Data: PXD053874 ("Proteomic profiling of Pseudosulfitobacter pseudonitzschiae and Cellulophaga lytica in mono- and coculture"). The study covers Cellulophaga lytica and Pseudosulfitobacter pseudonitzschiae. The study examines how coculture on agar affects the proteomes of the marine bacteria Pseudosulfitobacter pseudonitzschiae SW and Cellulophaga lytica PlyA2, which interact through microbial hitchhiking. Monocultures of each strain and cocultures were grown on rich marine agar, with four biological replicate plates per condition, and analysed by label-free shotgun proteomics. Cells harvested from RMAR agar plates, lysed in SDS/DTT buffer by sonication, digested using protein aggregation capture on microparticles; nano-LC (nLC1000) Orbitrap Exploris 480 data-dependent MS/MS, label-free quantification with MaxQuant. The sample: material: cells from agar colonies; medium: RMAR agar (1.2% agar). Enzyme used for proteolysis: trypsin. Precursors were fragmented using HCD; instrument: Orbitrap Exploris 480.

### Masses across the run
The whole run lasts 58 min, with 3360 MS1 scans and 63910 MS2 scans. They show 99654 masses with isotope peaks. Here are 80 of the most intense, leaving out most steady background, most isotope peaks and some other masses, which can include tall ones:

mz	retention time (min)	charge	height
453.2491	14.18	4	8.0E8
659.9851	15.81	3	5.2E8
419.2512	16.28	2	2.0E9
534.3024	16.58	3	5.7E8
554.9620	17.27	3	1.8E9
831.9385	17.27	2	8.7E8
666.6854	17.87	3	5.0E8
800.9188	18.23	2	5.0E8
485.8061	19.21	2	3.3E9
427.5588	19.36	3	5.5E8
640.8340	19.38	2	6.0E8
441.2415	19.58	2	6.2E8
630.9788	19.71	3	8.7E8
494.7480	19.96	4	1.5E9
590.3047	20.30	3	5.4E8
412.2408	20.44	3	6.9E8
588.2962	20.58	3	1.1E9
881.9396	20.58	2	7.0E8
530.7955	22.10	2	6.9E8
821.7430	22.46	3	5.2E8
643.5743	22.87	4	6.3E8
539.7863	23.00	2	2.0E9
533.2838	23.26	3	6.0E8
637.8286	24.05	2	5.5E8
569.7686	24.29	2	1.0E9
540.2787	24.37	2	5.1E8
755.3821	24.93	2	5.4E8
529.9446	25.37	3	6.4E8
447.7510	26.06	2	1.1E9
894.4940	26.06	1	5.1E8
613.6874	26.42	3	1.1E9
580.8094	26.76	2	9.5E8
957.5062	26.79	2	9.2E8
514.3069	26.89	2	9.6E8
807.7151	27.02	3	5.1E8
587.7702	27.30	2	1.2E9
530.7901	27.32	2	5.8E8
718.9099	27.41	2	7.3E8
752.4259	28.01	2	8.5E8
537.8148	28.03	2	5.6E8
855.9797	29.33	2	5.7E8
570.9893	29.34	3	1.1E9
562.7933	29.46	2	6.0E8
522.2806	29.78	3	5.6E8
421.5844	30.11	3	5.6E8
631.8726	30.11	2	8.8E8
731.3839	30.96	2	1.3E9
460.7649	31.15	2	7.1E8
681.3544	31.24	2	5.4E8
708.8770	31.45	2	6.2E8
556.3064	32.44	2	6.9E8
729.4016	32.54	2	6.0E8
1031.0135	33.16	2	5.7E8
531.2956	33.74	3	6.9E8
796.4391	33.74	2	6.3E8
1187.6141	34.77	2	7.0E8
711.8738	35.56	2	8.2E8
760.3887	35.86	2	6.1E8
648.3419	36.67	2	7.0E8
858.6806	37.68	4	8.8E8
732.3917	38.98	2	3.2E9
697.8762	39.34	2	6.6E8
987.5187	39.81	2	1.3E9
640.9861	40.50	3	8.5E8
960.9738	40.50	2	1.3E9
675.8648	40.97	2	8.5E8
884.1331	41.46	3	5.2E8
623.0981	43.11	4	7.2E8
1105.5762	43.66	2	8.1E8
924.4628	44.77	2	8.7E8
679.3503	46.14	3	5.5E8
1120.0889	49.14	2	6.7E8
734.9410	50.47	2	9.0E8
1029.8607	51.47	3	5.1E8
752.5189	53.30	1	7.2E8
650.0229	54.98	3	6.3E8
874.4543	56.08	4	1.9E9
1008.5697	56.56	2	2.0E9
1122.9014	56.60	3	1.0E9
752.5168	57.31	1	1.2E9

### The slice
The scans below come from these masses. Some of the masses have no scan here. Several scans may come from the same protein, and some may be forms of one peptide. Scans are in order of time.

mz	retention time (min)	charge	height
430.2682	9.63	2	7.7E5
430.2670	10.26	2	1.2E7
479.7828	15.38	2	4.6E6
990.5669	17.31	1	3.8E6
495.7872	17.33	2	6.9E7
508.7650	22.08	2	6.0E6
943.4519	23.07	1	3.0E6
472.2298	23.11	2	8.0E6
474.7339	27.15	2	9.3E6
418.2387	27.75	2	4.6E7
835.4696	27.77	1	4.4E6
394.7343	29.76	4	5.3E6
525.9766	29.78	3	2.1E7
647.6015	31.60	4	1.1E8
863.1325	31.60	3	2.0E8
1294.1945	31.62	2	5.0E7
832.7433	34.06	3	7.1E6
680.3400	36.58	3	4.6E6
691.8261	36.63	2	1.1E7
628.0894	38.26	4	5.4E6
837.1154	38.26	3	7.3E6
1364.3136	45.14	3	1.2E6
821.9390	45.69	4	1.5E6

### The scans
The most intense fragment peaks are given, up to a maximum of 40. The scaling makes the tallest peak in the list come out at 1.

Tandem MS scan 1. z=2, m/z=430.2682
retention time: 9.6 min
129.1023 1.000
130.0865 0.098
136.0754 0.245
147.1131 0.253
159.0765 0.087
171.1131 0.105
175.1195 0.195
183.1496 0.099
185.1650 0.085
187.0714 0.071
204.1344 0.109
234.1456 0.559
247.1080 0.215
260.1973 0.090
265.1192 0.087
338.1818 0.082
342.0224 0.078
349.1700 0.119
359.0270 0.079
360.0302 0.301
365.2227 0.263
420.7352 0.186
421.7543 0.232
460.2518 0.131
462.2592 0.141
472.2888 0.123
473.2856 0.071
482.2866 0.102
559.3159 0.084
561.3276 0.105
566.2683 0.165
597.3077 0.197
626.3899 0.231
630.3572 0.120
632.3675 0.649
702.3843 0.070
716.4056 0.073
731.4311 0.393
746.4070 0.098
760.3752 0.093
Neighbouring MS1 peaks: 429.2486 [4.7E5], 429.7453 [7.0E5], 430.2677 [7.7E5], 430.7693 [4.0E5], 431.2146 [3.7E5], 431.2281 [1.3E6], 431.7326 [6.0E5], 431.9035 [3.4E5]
Peptide matches:
* KVAVLDSK - almost certain, 99%
Source protein: Large ribosomal subunit protein uL4 (rplD, F0REZ3)
Peak annotations: 129.1023 -> y1-H2O; 130.0865 -> y1-NH3; 147.1131 -> y1; 234.1456 -> y2; 349.1700 -> y3; 421.7543 -> p-NH3(2+); 462.2592 -> y4; 561.3276 -> y5; 626.3899 -> b6; 632.3675 -> y6; 731.4311 -> y7

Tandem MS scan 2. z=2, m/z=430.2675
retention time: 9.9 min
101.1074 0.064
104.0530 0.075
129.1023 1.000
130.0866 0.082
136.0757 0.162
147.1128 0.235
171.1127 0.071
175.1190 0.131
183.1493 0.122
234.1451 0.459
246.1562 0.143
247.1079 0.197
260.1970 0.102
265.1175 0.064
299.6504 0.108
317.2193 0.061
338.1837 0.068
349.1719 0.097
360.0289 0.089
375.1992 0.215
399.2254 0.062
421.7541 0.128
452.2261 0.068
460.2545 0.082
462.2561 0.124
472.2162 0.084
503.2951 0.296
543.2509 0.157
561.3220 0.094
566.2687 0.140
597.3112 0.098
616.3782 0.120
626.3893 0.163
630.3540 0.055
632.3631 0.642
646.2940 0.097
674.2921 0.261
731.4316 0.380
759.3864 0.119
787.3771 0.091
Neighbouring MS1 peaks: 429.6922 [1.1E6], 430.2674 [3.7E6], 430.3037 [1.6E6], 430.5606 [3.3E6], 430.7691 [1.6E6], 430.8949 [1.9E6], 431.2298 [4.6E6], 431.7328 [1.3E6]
The same precursor as scan 1 and at about the same time. The peaks in common include that scan's b6, y1, y2, y3, y4, y5, y6 and y7.
Peptide matches:
* KVAVLDSK - almost certain, 99%
Source protein: Large ribosomal subunit protein uL4 (rplD, F0REZ3)
Peak annotations: 101.1074 -> a1; 129.1023 -> y1-H2O; 130.0866 -> y1-NH3; 147.1128 -> y1; 234.1451 -> y2; 349.1719 -> y3; 399.2254 -> int AVLD; 421.7541 -> p-NH3(2+); 462.2561 -> y4; 561.3220 -> y5; 626.3893 -> b6; 632.3631 -> y6; 731.4316 -> y7
Looks chimeric with: AERDAMLKEAR, 3+, precursor 430.56. Ions: 175.1190 -> y1; 246.1562 -> y2; 375.1992 -> y3; 472.2162 -> b4; 503.2951 -> y4; 543.2509 -> b5; 616.3782 -> y5; 674.2921 -> b6; 787.3771 -> b7

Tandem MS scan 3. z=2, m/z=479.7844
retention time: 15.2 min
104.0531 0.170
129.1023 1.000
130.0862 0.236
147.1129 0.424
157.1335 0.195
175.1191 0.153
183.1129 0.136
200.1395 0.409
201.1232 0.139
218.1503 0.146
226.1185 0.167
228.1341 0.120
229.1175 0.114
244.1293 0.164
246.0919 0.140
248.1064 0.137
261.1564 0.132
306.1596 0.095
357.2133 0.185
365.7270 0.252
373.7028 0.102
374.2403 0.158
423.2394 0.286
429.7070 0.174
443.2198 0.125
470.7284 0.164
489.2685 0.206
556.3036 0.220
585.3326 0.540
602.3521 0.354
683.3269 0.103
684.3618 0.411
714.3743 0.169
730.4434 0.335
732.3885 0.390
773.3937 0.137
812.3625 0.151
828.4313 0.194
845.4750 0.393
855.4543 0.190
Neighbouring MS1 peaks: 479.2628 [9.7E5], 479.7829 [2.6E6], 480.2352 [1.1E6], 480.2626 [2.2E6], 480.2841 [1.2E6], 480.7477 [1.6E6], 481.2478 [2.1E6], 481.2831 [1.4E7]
Peptide matches:
* LDKLDLNK - almost certain, 99%
Source protein: Virion core protein (Lumpy skin disease virus)-like protein (Celly_1134, F0RFL4)
Peak annotations: 129.1023 -> y1-H2O; 130.0862 -> y1-NH3; 147.1129 -> y1; 200.1395 -> int LN-CO; 201.1232 -> a2; 228.1341 -> int LN; 229.1175 -> b2; 244.1293 -> y2-NH3; 261.1564 -> y2; 357.2133 -> b3; 365.7270 -> y6(2+); 374.2403 -> y3; 423.2394 -> y7(2+); 489.2685 -> y4; 602.3521 -> y5; 730.4434 -> y6; 845.4750 -> y7

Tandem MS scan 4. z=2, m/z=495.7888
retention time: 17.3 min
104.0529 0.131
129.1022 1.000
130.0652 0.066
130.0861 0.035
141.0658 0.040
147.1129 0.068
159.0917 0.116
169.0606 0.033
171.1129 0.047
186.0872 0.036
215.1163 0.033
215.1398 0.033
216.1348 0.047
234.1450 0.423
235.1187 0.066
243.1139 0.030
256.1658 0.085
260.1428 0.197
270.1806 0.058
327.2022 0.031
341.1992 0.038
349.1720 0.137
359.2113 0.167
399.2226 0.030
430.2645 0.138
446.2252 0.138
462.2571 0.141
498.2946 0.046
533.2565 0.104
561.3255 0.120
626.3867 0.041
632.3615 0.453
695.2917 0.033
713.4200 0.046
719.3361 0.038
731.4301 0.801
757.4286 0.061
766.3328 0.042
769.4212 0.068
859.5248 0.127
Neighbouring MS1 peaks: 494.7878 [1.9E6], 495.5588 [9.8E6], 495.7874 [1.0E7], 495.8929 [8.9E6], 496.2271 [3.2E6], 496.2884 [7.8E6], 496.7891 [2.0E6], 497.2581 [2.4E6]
Against scan 1, this peptide measures about 131.04 Da heavier. Recurring here: that scan's y1, y2, y3, y4, y5, y6 and y7. Shifted by that mass: that scan's b6 to 757.4286 (b7 here).
Peptide matches:
* MKVAVLDSK - almost certain, 99%
Source protein: Large ribosomal subunit protein uL4 (rplD, F0REZ3)
Peak annotations: 104.0529 -> Imm-M; 129.1022 -> y1-H2O; 130.0861 -> y1-NH3; 147.1129 -> y1; 171.1129 -> int VA; 216.1348 -> y2-H2O; 234.1450 -> y2; 243.1139 -> b2-NH3; 260.1428 -> b2; 270.1806 -> int VAV; 341.1992 -> b3-H2O; 349.1720 -> y3; 359.2113 -> b3; 399.2226 -> int AVLD; 430.2645 -> y8(2+); 462.2571 -> y4; 561.3255 -> y5; 632.3615 -> y6; 713.4200 -> y7-H2O; 731.4301 -> y7; 757.4286 -> b7; 859.5248 -> y8
Looks chimeric with: ANPHSMGAWSPDSK, 3+, precursor 495.56. Ions: 186.0872 -> b2; 446.2252 -> y4; 533.2565 -> y5; 695.2917 -> b7; 719.3361 -> y6; 766.3328 -> b8

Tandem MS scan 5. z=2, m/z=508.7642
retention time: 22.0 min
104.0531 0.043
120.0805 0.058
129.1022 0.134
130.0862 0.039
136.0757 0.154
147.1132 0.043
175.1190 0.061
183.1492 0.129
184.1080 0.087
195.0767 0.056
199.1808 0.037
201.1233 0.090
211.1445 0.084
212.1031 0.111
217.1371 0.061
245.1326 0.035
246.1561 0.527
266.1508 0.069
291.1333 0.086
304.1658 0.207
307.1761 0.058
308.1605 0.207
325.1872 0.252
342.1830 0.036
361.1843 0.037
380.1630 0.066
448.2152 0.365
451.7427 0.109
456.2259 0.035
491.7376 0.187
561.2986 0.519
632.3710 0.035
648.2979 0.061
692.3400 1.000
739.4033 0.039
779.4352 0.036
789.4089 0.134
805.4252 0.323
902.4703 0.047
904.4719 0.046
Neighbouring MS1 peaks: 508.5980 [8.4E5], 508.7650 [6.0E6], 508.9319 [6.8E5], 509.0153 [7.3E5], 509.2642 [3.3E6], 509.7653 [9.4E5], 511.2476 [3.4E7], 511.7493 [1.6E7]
Peptide matches:
* NPIMLSDAR - almost certain, 99%
Source protein: Virion core protein (Lumpy skin disease virus)-like protein (Celly_1134, F0RFL4)
Peak annotations: 104.0531 -> Imm-M; 175.1190 -> y1; 183.1492 -> int PI-CO; 184.1080 -> a2; 195.0767 -> b2-NH3; 201.1233 -> int LS; 211.1445 -> int PI; 212.1031 -> b2; 217.1371 -> int IM-CO; 245.1326 -> int IM; 246.1561 -> y2; 307.1761 -> b3-H2O; 308.1605 -> b3-NH3; 325.1872 -> b3; 342.1830 -> int PIM; 361.1843 -> y3; 448.2152 -> y4; 451.7427 -> y8(2+); 456.2259 -> b4; 561.2986 -> y5; 692.3400 -> y6; 805.4252 -> y7; 902.4703 -> y8

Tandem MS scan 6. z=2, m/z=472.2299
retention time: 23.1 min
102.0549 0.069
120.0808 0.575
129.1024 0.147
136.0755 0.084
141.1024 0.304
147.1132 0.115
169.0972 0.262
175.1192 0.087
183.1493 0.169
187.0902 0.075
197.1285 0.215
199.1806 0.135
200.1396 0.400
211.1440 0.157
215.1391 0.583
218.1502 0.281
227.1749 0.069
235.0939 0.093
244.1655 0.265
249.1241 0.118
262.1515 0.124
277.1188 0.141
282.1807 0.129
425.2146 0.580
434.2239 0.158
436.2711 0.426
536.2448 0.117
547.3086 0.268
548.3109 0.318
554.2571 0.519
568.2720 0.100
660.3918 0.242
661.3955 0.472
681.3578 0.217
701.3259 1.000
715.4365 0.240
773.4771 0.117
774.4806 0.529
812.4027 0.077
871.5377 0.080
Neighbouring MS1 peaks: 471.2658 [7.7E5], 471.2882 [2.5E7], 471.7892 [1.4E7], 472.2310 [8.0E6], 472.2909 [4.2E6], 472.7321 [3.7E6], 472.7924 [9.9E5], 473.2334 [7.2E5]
Peptide matches:
* EIFEYSR - almost certain, 99%
Source protein: Virion core protein (Lumpy skin disease virus)-like protein (Celly_1134, F0RFL4)
Peak annotations: 102.0549 -> a1; 120.0808 -> Imm-F; 136.0755 -> Imm-Y; 175.1192 -> y1; 215.1391 -> a2; 262.1515 -> y2; 425.2146 -> y3; 536.2448 -> y4-H2O; 554.2571 -> y4; 701.3259 -> y5
Looks chimeric with: APLIITDAK, 2+, precursor 471.29. Ions: 147.1132 -> y1; 169.0972 -> b2; 218.1502 -> y2; 282.1807 -> b3; 434.2239 -> y4; 547.3086 -> y5; 660.3918 -> y6; 773.4771 -> y7

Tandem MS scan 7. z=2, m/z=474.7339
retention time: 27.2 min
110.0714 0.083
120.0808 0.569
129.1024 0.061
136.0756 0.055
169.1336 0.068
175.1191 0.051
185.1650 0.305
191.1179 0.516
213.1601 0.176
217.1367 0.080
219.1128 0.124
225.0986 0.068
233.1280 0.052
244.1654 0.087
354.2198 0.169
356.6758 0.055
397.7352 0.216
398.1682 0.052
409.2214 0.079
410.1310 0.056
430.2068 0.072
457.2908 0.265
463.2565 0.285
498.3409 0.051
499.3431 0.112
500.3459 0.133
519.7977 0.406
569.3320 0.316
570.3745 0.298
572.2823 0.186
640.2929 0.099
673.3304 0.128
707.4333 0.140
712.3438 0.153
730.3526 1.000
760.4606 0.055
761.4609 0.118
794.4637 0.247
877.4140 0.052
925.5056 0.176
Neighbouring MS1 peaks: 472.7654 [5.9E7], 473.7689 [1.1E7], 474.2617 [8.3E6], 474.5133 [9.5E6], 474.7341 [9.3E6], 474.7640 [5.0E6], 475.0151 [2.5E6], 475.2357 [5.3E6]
Peptide matches:
* AFGTYSFR - almost certain, 99%
Source protein: Virion core protein (Lumpy skin disease virus)-like protein (Celly_1134, F0RFL4)
Peak annotations: 120.0808 -> Imm-F; 136.0756 -> Imm-Y; 175.1191 -> y1; 191.1179 -> a2; 219.1128 -> b2; 356.6758 -> y6-H2O(2+); 398.1682 -> int YSF; 409.2214 -> y3; 430.2068 -> y7-H2O(2+); 572.2823 -> y4; 673.3304 -> y5; 712.3438 -> y6-H2O; 730.3526 -> y6; 877.4140 -> y7
Looks chimeric with: VLEDGGSVVLMSHLGRPK, 4+, precursor 474.26. Ions: 213.1601 -> b2; 244.1654 -> y2; 457.2908 -> y4; 570.3745 -> y5; 707.4333 -> y6; 794.4637 -> y7; 925.5056 -> y8

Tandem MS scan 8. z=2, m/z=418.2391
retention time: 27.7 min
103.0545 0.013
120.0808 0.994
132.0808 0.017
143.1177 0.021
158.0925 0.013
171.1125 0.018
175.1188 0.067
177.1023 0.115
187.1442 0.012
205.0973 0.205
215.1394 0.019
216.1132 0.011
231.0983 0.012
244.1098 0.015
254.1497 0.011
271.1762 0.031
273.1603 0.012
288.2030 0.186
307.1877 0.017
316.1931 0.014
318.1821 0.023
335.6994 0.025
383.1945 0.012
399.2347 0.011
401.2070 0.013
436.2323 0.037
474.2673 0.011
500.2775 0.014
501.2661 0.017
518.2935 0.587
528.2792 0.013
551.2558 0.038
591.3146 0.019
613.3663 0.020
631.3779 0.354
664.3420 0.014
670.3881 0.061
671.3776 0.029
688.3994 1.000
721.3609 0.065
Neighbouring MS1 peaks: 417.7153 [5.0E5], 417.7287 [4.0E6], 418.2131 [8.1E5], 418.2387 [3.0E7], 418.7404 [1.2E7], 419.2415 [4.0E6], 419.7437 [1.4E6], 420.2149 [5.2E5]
Peptide matches:
* FGLTEIR - almost certain, 99%
Source protein: Virion core protein (Lumpy skin disease virus)-like protein (Celly_1134, F0RFL4)
Peak annotations: 120.0808 -> Imm-F; 143.1177 -> int GL-CO; 158.0925 -> y1-NH3; 171.1125 -> int GL; 175.1188 -> y1; 177.1023 -> a2; 187.1442 -> int LT-CO; 205.0973 -> b2; 215.1394 -> int LT; 231.0983 -> int TE; 271.1762 -> y2-NH3; 288.2030 -> y2; 307.1877 -> y5-H2O(2+); 316.1931 -> y5(2+); 318.1821 -> b3; 335.6994 -> y6-H2O(2+); 399.2347 -> y3-H2O; 501.2661 -> y4-NH3; 518.2935 -> y4; 613.3663 -> y5-H2O; 631.3779 -> y5; 670.3881 -> y6-H2O; 671.3776 -> y6-NH3; 688.3994 -> y6

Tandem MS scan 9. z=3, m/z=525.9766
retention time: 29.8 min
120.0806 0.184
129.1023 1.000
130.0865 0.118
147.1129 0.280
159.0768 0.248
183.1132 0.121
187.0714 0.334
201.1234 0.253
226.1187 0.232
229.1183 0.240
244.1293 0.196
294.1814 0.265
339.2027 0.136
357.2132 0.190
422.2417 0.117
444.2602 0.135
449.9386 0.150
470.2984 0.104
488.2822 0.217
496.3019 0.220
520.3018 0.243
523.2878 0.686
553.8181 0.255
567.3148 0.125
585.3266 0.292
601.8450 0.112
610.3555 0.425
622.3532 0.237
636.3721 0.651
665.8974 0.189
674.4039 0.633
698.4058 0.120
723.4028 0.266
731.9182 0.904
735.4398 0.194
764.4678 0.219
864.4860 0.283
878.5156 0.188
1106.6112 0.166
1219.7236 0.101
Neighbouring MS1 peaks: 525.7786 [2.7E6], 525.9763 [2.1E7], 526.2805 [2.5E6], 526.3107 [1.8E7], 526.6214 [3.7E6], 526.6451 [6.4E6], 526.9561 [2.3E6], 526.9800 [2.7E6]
Against scan 3, this peptide measures about 617.35 Da heavier. Recurring here: that scan's b2, b3 and y1. Moved by the same mass, divided by the ion's charge: scan 3's y2 to 878.5156 (y7 here), y4 to 1106.6112 (y9 here), y6(2+) to 674.4039 (y11(2+) here), y7(2+) to 731.9182 (y12(2+) here).
Peptide matches:
* LDKLDLNKLTQFK - almost certain, 99%
Source protein: Virion core protein (Lumpy skin disease virus)-like protein (Celly_1134, F0RFL4)
Peak annotations: 120.0806 -> Imm-F; 129.1023 -> y1-H2O; 130.0865 -> y1-NH3; 147.1129 -> y1; 201.1234 -> a2; 229.1183 -> b2; 244.1293 -> int DK; 294.1814 -> y2; 339.2027 -> b3-H2O; 357.2132 -> b3; 422.2417 -> y3; 449.9386 -> y11(3+); 470.2984 -> b4; 488.2822 -> y12(3+); 496.3019 -> y8(2+); 520.3018 -> p-NH3(3+); 523.2878 -> y4; 553.8181 -> y9(2+); 567.3148 -> b5-H2O; 585.3266 -> b5; 601.8450 -> y10-NH3(2+); 610.3555 -> y10(2+); 636.3721 -> y5; 665.8974 -> y11-NH3(2+); 674.4039 -> y11(2+); 698.4058 -> b6; 723.4028 -> y12-NH3(2+); 731.9182 -> y12(2+); 764.4678 -> y6; 878.5156 -> y7; 1106.6112 -> y9

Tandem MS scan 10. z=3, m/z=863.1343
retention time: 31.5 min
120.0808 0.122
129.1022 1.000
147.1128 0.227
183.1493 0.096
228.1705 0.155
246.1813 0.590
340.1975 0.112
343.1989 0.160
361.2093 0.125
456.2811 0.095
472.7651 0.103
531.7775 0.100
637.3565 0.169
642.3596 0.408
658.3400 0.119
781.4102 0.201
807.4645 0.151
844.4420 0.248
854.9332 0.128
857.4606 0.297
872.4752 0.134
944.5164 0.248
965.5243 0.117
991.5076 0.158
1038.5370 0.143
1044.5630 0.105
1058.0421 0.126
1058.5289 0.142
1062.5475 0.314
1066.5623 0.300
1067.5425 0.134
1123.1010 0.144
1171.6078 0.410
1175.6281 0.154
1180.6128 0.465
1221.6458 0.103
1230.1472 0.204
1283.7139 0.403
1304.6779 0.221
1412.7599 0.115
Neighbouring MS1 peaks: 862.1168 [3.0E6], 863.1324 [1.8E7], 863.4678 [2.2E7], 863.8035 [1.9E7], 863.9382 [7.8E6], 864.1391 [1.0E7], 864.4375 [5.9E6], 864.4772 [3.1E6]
Peptide matches:
* KVDLSDSVFAIEPNKHAVYLDVK - almost certain, 99%
Source protein: Large ribosomal subunit protein uL4 (rplD, F0REZ3)
Peak annotations: 120.0808 -> Imm-F; 129.1022 -> y1-H2O; 147.1128 -> y1; 228.1705 -> b2; 246.1813 -> y2; 340.1975 -> int PNK; 343.1989 -> b3; 361.2093 -> y3; 456.2811 -> b4; 472.7651 -> y8(2+); 531.7775 -> b10(2+); 637.3565 -> y5; 642.3596 -> y11(2+); 658.3400 -> b6; 807.4645 -> y7; 844.4420 -> b8; 857.4606 -> p-NH3(3+); 872.4752 -> y15(2+); 944.5164 -> y8; 965.5243 -> y17(2+); 991.5076 -> b9; 1058.0421 -> y19-NH3(2+); 1062.5475 -> b10; 1066.5623 -> y19(2+); 1123.1010 -> y20(2+); 1171.6078 -> b21(2+); 1175.6281 -> b11; 1180.6128 -> y21(2+); 1221.6458 -> y22-NH3(2+); 1230.1472 -> y22(2+); 1283.7139 -> y11; 1304.6779 -> b12; 1412.7599 -> y12

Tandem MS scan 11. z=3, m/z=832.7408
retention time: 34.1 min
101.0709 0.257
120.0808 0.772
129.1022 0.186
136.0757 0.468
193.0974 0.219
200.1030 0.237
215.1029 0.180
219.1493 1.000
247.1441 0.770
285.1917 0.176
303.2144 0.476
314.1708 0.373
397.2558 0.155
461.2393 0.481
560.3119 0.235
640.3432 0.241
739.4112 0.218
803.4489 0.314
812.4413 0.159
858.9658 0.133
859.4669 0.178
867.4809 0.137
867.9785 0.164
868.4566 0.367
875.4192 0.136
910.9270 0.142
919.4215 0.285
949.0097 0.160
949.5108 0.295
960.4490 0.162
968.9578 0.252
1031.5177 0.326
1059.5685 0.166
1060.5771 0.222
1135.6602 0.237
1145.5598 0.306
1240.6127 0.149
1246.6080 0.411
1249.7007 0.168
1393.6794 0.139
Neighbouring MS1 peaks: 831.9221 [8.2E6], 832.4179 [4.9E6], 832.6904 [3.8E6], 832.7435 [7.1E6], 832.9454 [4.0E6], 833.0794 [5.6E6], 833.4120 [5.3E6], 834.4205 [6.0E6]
Peptide matches:
* FVVDVVGTDGNFTNYEVNEHLK - almost certain, 99%
Source protein: Virion core protein (Lumpy skin disease virus)-like protein (Celly_1134, F0RFL4)
Peak annotations: 120.0808 -> Imm-F; 129.1022 -> y1-H2O; 136.0757 -> Imm-Y; 215.1029 -> int VD; 219.1493 -> a2; 247.1441 -> b2; 314.1708 -> int VVD; 397.2558 -> y3; 461.2393 -> b4; 560.3119 -> b5; 640.3432 -> y5; 739.4112 -> y6; 868.4566 -> y7; 919.4215 -> y16(2+); 960.4490 -> y17-NH3(2+); 968.9578 -> y17(2+); 1031.5177 -> y8; 1145.5598 -> y9; 1246.6080 -> y10; 1393.6794 -> y11

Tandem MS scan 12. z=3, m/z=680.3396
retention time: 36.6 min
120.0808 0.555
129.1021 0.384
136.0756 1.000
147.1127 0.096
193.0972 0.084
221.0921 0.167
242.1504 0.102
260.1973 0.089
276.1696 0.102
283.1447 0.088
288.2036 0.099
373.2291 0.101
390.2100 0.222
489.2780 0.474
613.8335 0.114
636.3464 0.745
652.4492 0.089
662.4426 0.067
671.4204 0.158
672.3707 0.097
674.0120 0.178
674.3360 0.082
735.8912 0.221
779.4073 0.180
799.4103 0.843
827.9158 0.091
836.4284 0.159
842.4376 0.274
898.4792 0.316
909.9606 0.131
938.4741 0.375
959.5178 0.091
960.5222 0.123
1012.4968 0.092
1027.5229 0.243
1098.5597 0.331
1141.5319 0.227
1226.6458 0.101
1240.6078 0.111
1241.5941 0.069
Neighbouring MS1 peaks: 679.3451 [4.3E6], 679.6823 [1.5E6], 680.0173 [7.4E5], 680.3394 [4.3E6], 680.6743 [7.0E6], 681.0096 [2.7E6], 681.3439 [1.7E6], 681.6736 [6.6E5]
Peptide matches:
* YGFNSPFKAEVYFVNTR - almost certain, 99%
Source protein: Virion core protein (Lumpy skin disease virus)-like protein (Celly_1134, F0RFL4)
Peak annotations: 120.0808 -> Imm-F; 136.0756 -> Imm-Y; 193.0972 -> a2; 221.0921 -> b2; 276.1696 -> y2; 390.2100 -> y3; 489.2780 -> y4; 613.8335 -> y10(2+); 636.3464 -> y5; 672.3707 -> int PFKAEV; 674.3360 -> p-H2O(3+); 735.8912 -> y12(2+); 779.4073 -> y13(2+); 799.4103 -> y6; 827.9158 -> y14-NH3(2+); 836.4284 -> y14(2+); 898.4792 -> y7; 909.9606 -> y15(2+); 938.4741 -> y16(2+); 1012.4968 -> b9; 1027.5229 -> y8; 1098.5597 -> y9; 1141.5319 -> b10; 1226.6458 -> y10; 1240.6078 -> b11

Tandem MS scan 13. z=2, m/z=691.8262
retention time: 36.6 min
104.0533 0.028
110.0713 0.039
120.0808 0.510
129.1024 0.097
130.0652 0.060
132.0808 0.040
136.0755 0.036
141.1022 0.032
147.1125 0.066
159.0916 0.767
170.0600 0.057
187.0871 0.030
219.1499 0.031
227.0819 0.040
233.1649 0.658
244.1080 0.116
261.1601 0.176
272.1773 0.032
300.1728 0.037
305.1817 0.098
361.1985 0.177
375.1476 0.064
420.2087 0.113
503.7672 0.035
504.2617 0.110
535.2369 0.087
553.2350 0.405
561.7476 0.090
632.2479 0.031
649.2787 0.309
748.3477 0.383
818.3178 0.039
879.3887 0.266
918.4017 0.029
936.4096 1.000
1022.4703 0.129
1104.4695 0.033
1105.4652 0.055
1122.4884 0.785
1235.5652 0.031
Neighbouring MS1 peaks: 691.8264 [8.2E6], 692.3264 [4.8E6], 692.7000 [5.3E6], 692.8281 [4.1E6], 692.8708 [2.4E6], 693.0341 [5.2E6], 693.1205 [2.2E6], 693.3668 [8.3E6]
Peptide matches: no confident match

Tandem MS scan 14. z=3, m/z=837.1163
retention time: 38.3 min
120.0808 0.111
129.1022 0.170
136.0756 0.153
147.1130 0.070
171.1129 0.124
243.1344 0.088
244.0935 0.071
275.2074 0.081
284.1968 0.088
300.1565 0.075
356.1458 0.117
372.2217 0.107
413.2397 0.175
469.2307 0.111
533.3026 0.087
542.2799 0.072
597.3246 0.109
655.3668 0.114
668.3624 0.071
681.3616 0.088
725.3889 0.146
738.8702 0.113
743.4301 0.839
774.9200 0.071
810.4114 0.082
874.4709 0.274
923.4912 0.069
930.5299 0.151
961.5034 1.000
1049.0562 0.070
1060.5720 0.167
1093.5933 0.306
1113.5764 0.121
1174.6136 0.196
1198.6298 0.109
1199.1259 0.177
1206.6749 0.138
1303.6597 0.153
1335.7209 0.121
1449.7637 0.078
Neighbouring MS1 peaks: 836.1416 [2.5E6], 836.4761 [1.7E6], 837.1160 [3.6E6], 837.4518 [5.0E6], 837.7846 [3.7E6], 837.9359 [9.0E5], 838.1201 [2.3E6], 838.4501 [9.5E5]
Peptide matches:
* IGIELEKFYIENVSMPEELKK - almost certain, 99%
Source protein: Virion core protein (Lumpy skin disease virus)-like protein (Celly_1134, F0RFL4)
Peak annotations: 120.0808 -> Imm-F; 129.1022 -> y1-H2O; 136.0756 -> Imm-Y; 147.1130 -> y1; 171.1129 -> b2; 243.1344 -> int IE; 244.0935 -> int EN; 275.2074 -> y2; 284.1968 -> b3; 300.1565 -> int GIE; 356.1458 -> int PEE; 372.2217 -> y6(2+); 413.2397 -> b4; 469.2307 -> int PEEL; 597.3246 -> int PEELK; 655.3668 -> b6; 668.3624 -> b11(2+); 725.3889 -> b12(2+); 743.4301 -> y6; 774.9200 -> b13(2+); 874.4709 -> y7; 930.5299 -> b8; 961.5034 -> y8; 1049.0562 -> y17(2+); 1060.5720 -> y9; 1093.5933 -> b9; 1113.5764 -> y18(2+); 1174.6136 -> y10; 1198.6298 -> y20(2+); 1199.1259 -> y20(2+) iso1; 1206.6749 -> b10; 1303.6597 -> y11; 1335.7209 -> b11; 1449.7637 -> b12

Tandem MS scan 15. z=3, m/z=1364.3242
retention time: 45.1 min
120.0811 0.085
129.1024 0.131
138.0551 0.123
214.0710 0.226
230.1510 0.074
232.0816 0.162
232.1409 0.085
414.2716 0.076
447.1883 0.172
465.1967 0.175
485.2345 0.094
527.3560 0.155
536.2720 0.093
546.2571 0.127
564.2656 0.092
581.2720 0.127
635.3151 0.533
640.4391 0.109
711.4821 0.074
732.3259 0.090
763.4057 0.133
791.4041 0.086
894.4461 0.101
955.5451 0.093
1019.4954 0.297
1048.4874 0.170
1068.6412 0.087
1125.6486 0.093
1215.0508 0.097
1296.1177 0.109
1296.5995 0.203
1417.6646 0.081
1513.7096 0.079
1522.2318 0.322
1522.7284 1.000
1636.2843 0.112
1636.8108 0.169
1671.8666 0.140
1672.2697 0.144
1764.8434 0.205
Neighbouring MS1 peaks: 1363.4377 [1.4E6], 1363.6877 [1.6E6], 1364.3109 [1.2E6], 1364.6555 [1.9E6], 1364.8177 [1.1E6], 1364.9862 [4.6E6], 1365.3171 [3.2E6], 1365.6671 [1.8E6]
Peptide matches:
* FTDTVGEANLPIELYAANTTELSDTC[+71.0371]QEVMKPEFSR - about even, 60%
* other - about even, 40%
Source protein: Virion core protein (Lumpy skin disease virus)-like protein (Celly_1134, F0RFL4), if the peptide is right
Peak annotations: 120.0811 -> Imm-F; 447.1883 -> b4-H2O; 465.1967 -> b4; 536.2720 -> a5; 546.2571 -> b5-H2O; 564.2656 -> b5; 635.3151 -> y5; 732.3259 -> b7-H2O; 763.4057 -> y6; 894.4461 -> y7; 1048.4874 -> b10; 1513.7096 -> y26-NH3(2+); 1522.2318 -> y26(2+); 1522.7284 -> y26(2+) iso1

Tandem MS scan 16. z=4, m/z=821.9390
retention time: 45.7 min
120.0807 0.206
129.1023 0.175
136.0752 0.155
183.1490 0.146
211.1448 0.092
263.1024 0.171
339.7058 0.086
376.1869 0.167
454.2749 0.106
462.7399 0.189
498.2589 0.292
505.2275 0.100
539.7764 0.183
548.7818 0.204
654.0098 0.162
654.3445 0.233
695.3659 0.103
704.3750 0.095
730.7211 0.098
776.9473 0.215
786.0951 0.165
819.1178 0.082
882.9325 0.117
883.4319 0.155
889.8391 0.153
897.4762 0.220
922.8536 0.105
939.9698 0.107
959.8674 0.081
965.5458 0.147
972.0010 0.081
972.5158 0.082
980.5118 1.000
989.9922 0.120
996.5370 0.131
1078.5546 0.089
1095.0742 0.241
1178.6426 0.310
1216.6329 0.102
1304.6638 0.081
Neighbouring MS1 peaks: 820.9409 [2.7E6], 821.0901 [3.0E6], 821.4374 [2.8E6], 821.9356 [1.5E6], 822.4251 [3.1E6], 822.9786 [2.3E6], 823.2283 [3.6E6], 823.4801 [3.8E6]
Peptide matches: unidentified

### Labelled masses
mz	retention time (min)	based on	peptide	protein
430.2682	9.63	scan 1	KVAVLDSK	rplD
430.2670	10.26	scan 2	KVAVLDSK	rplD
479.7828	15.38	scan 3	LDKLDLNK	Virion core protein (Lumpy skin disease virus)-like protein (F0RFL4)
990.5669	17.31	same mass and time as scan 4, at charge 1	MKVAVLDSK	rplD
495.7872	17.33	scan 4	MKVAVLDSK	rplD
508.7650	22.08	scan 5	NPIMLSDAR	Virion core protein (Lumpy skin disease virus)-like protein (F0RFL4)
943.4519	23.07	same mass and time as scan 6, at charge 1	EIFEYSR	Virion core protein (Lumpy skin disease virus)-like protein (F0RFL4)
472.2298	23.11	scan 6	EIFEYSR	Virion core protein (Lumpy skin disease virus)-like protein (F0RFL4)
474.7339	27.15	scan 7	AFGTYSFR	Virion core protein (Lumpy skin disease virus)-like protein (F0RFL4)
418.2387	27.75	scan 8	FGLTEIR	Virion core protein (Lumpy skin disease virus)-like protein (F0RFL4)
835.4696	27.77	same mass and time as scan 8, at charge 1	FGLTEIR	Virion core protein (Lumpy skin disease virus)-like protein (F0RFL4)
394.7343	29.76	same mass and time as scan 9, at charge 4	LDKLDLNKLTQFK	Virion core protein (Lumpy skin disease virus)-like protein (F0RFL4)
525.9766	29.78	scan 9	LDKLDLNKLTQFK	Virion core protein (Lumpy skin disease virus)-like protein (F0RFL4)
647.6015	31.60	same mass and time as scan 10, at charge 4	KVDLSDSVFAIEPNKHAVYLDVK	rplD
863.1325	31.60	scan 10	KVDLSDSVFAIEPNKHAVYLDVK	rplD
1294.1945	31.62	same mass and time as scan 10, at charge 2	KVDLSDSVFAIEPNKHAVYLDVK	rplD
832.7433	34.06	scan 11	FVVDVVGTDGNFTNYEVNEHLK	Virion core protein (Lumpy skin disease virus)-like protein (F0RFL4)
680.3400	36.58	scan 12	YGFNSPFKAEVYFVNTR	Virion core protein (Lumpy skin disease virus)-like protein (F0RFL4)
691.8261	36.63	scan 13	no label	-
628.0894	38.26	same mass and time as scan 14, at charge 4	IGIELEKFYIENVSMPEELKK	Virion core protein (Lumpy skin disease virus)-like protein (F0RFL4)
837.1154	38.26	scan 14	IGIELEKFYIENVSMPEELKK	Virion core protein (Lumpy skin disease virus)-like protein (F0RFL4)
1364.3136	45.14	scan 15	FTDTVGEANLPIELYAANTTELSDTC[+71.0371]QEVMKPEFSR (uncertain)	Virion core protein (Lumpy skin disease virus)-like protein (F0RFL4), if the peptide is right
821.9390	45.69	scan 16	no label	-

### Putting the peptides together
- Scans 1, 2, 4 and 10: 3 peptides of Large ribosomal subunit protein uL4 (rplD, F0REZ3). These scans cover residues 1-9 and 16-38 of its 209 residues.
- Scans 3, 5, 6, 7, 8, 9, 11, 12 and 14: 9 peptides of Virion core protein (Lumpy skin disease virus)-like protein (Celly_1134, F0RFL4). These scans cover residues 89-105, 116-139, 146-167 and 210-250 of its 378 residues. Scan 15 may belong here too.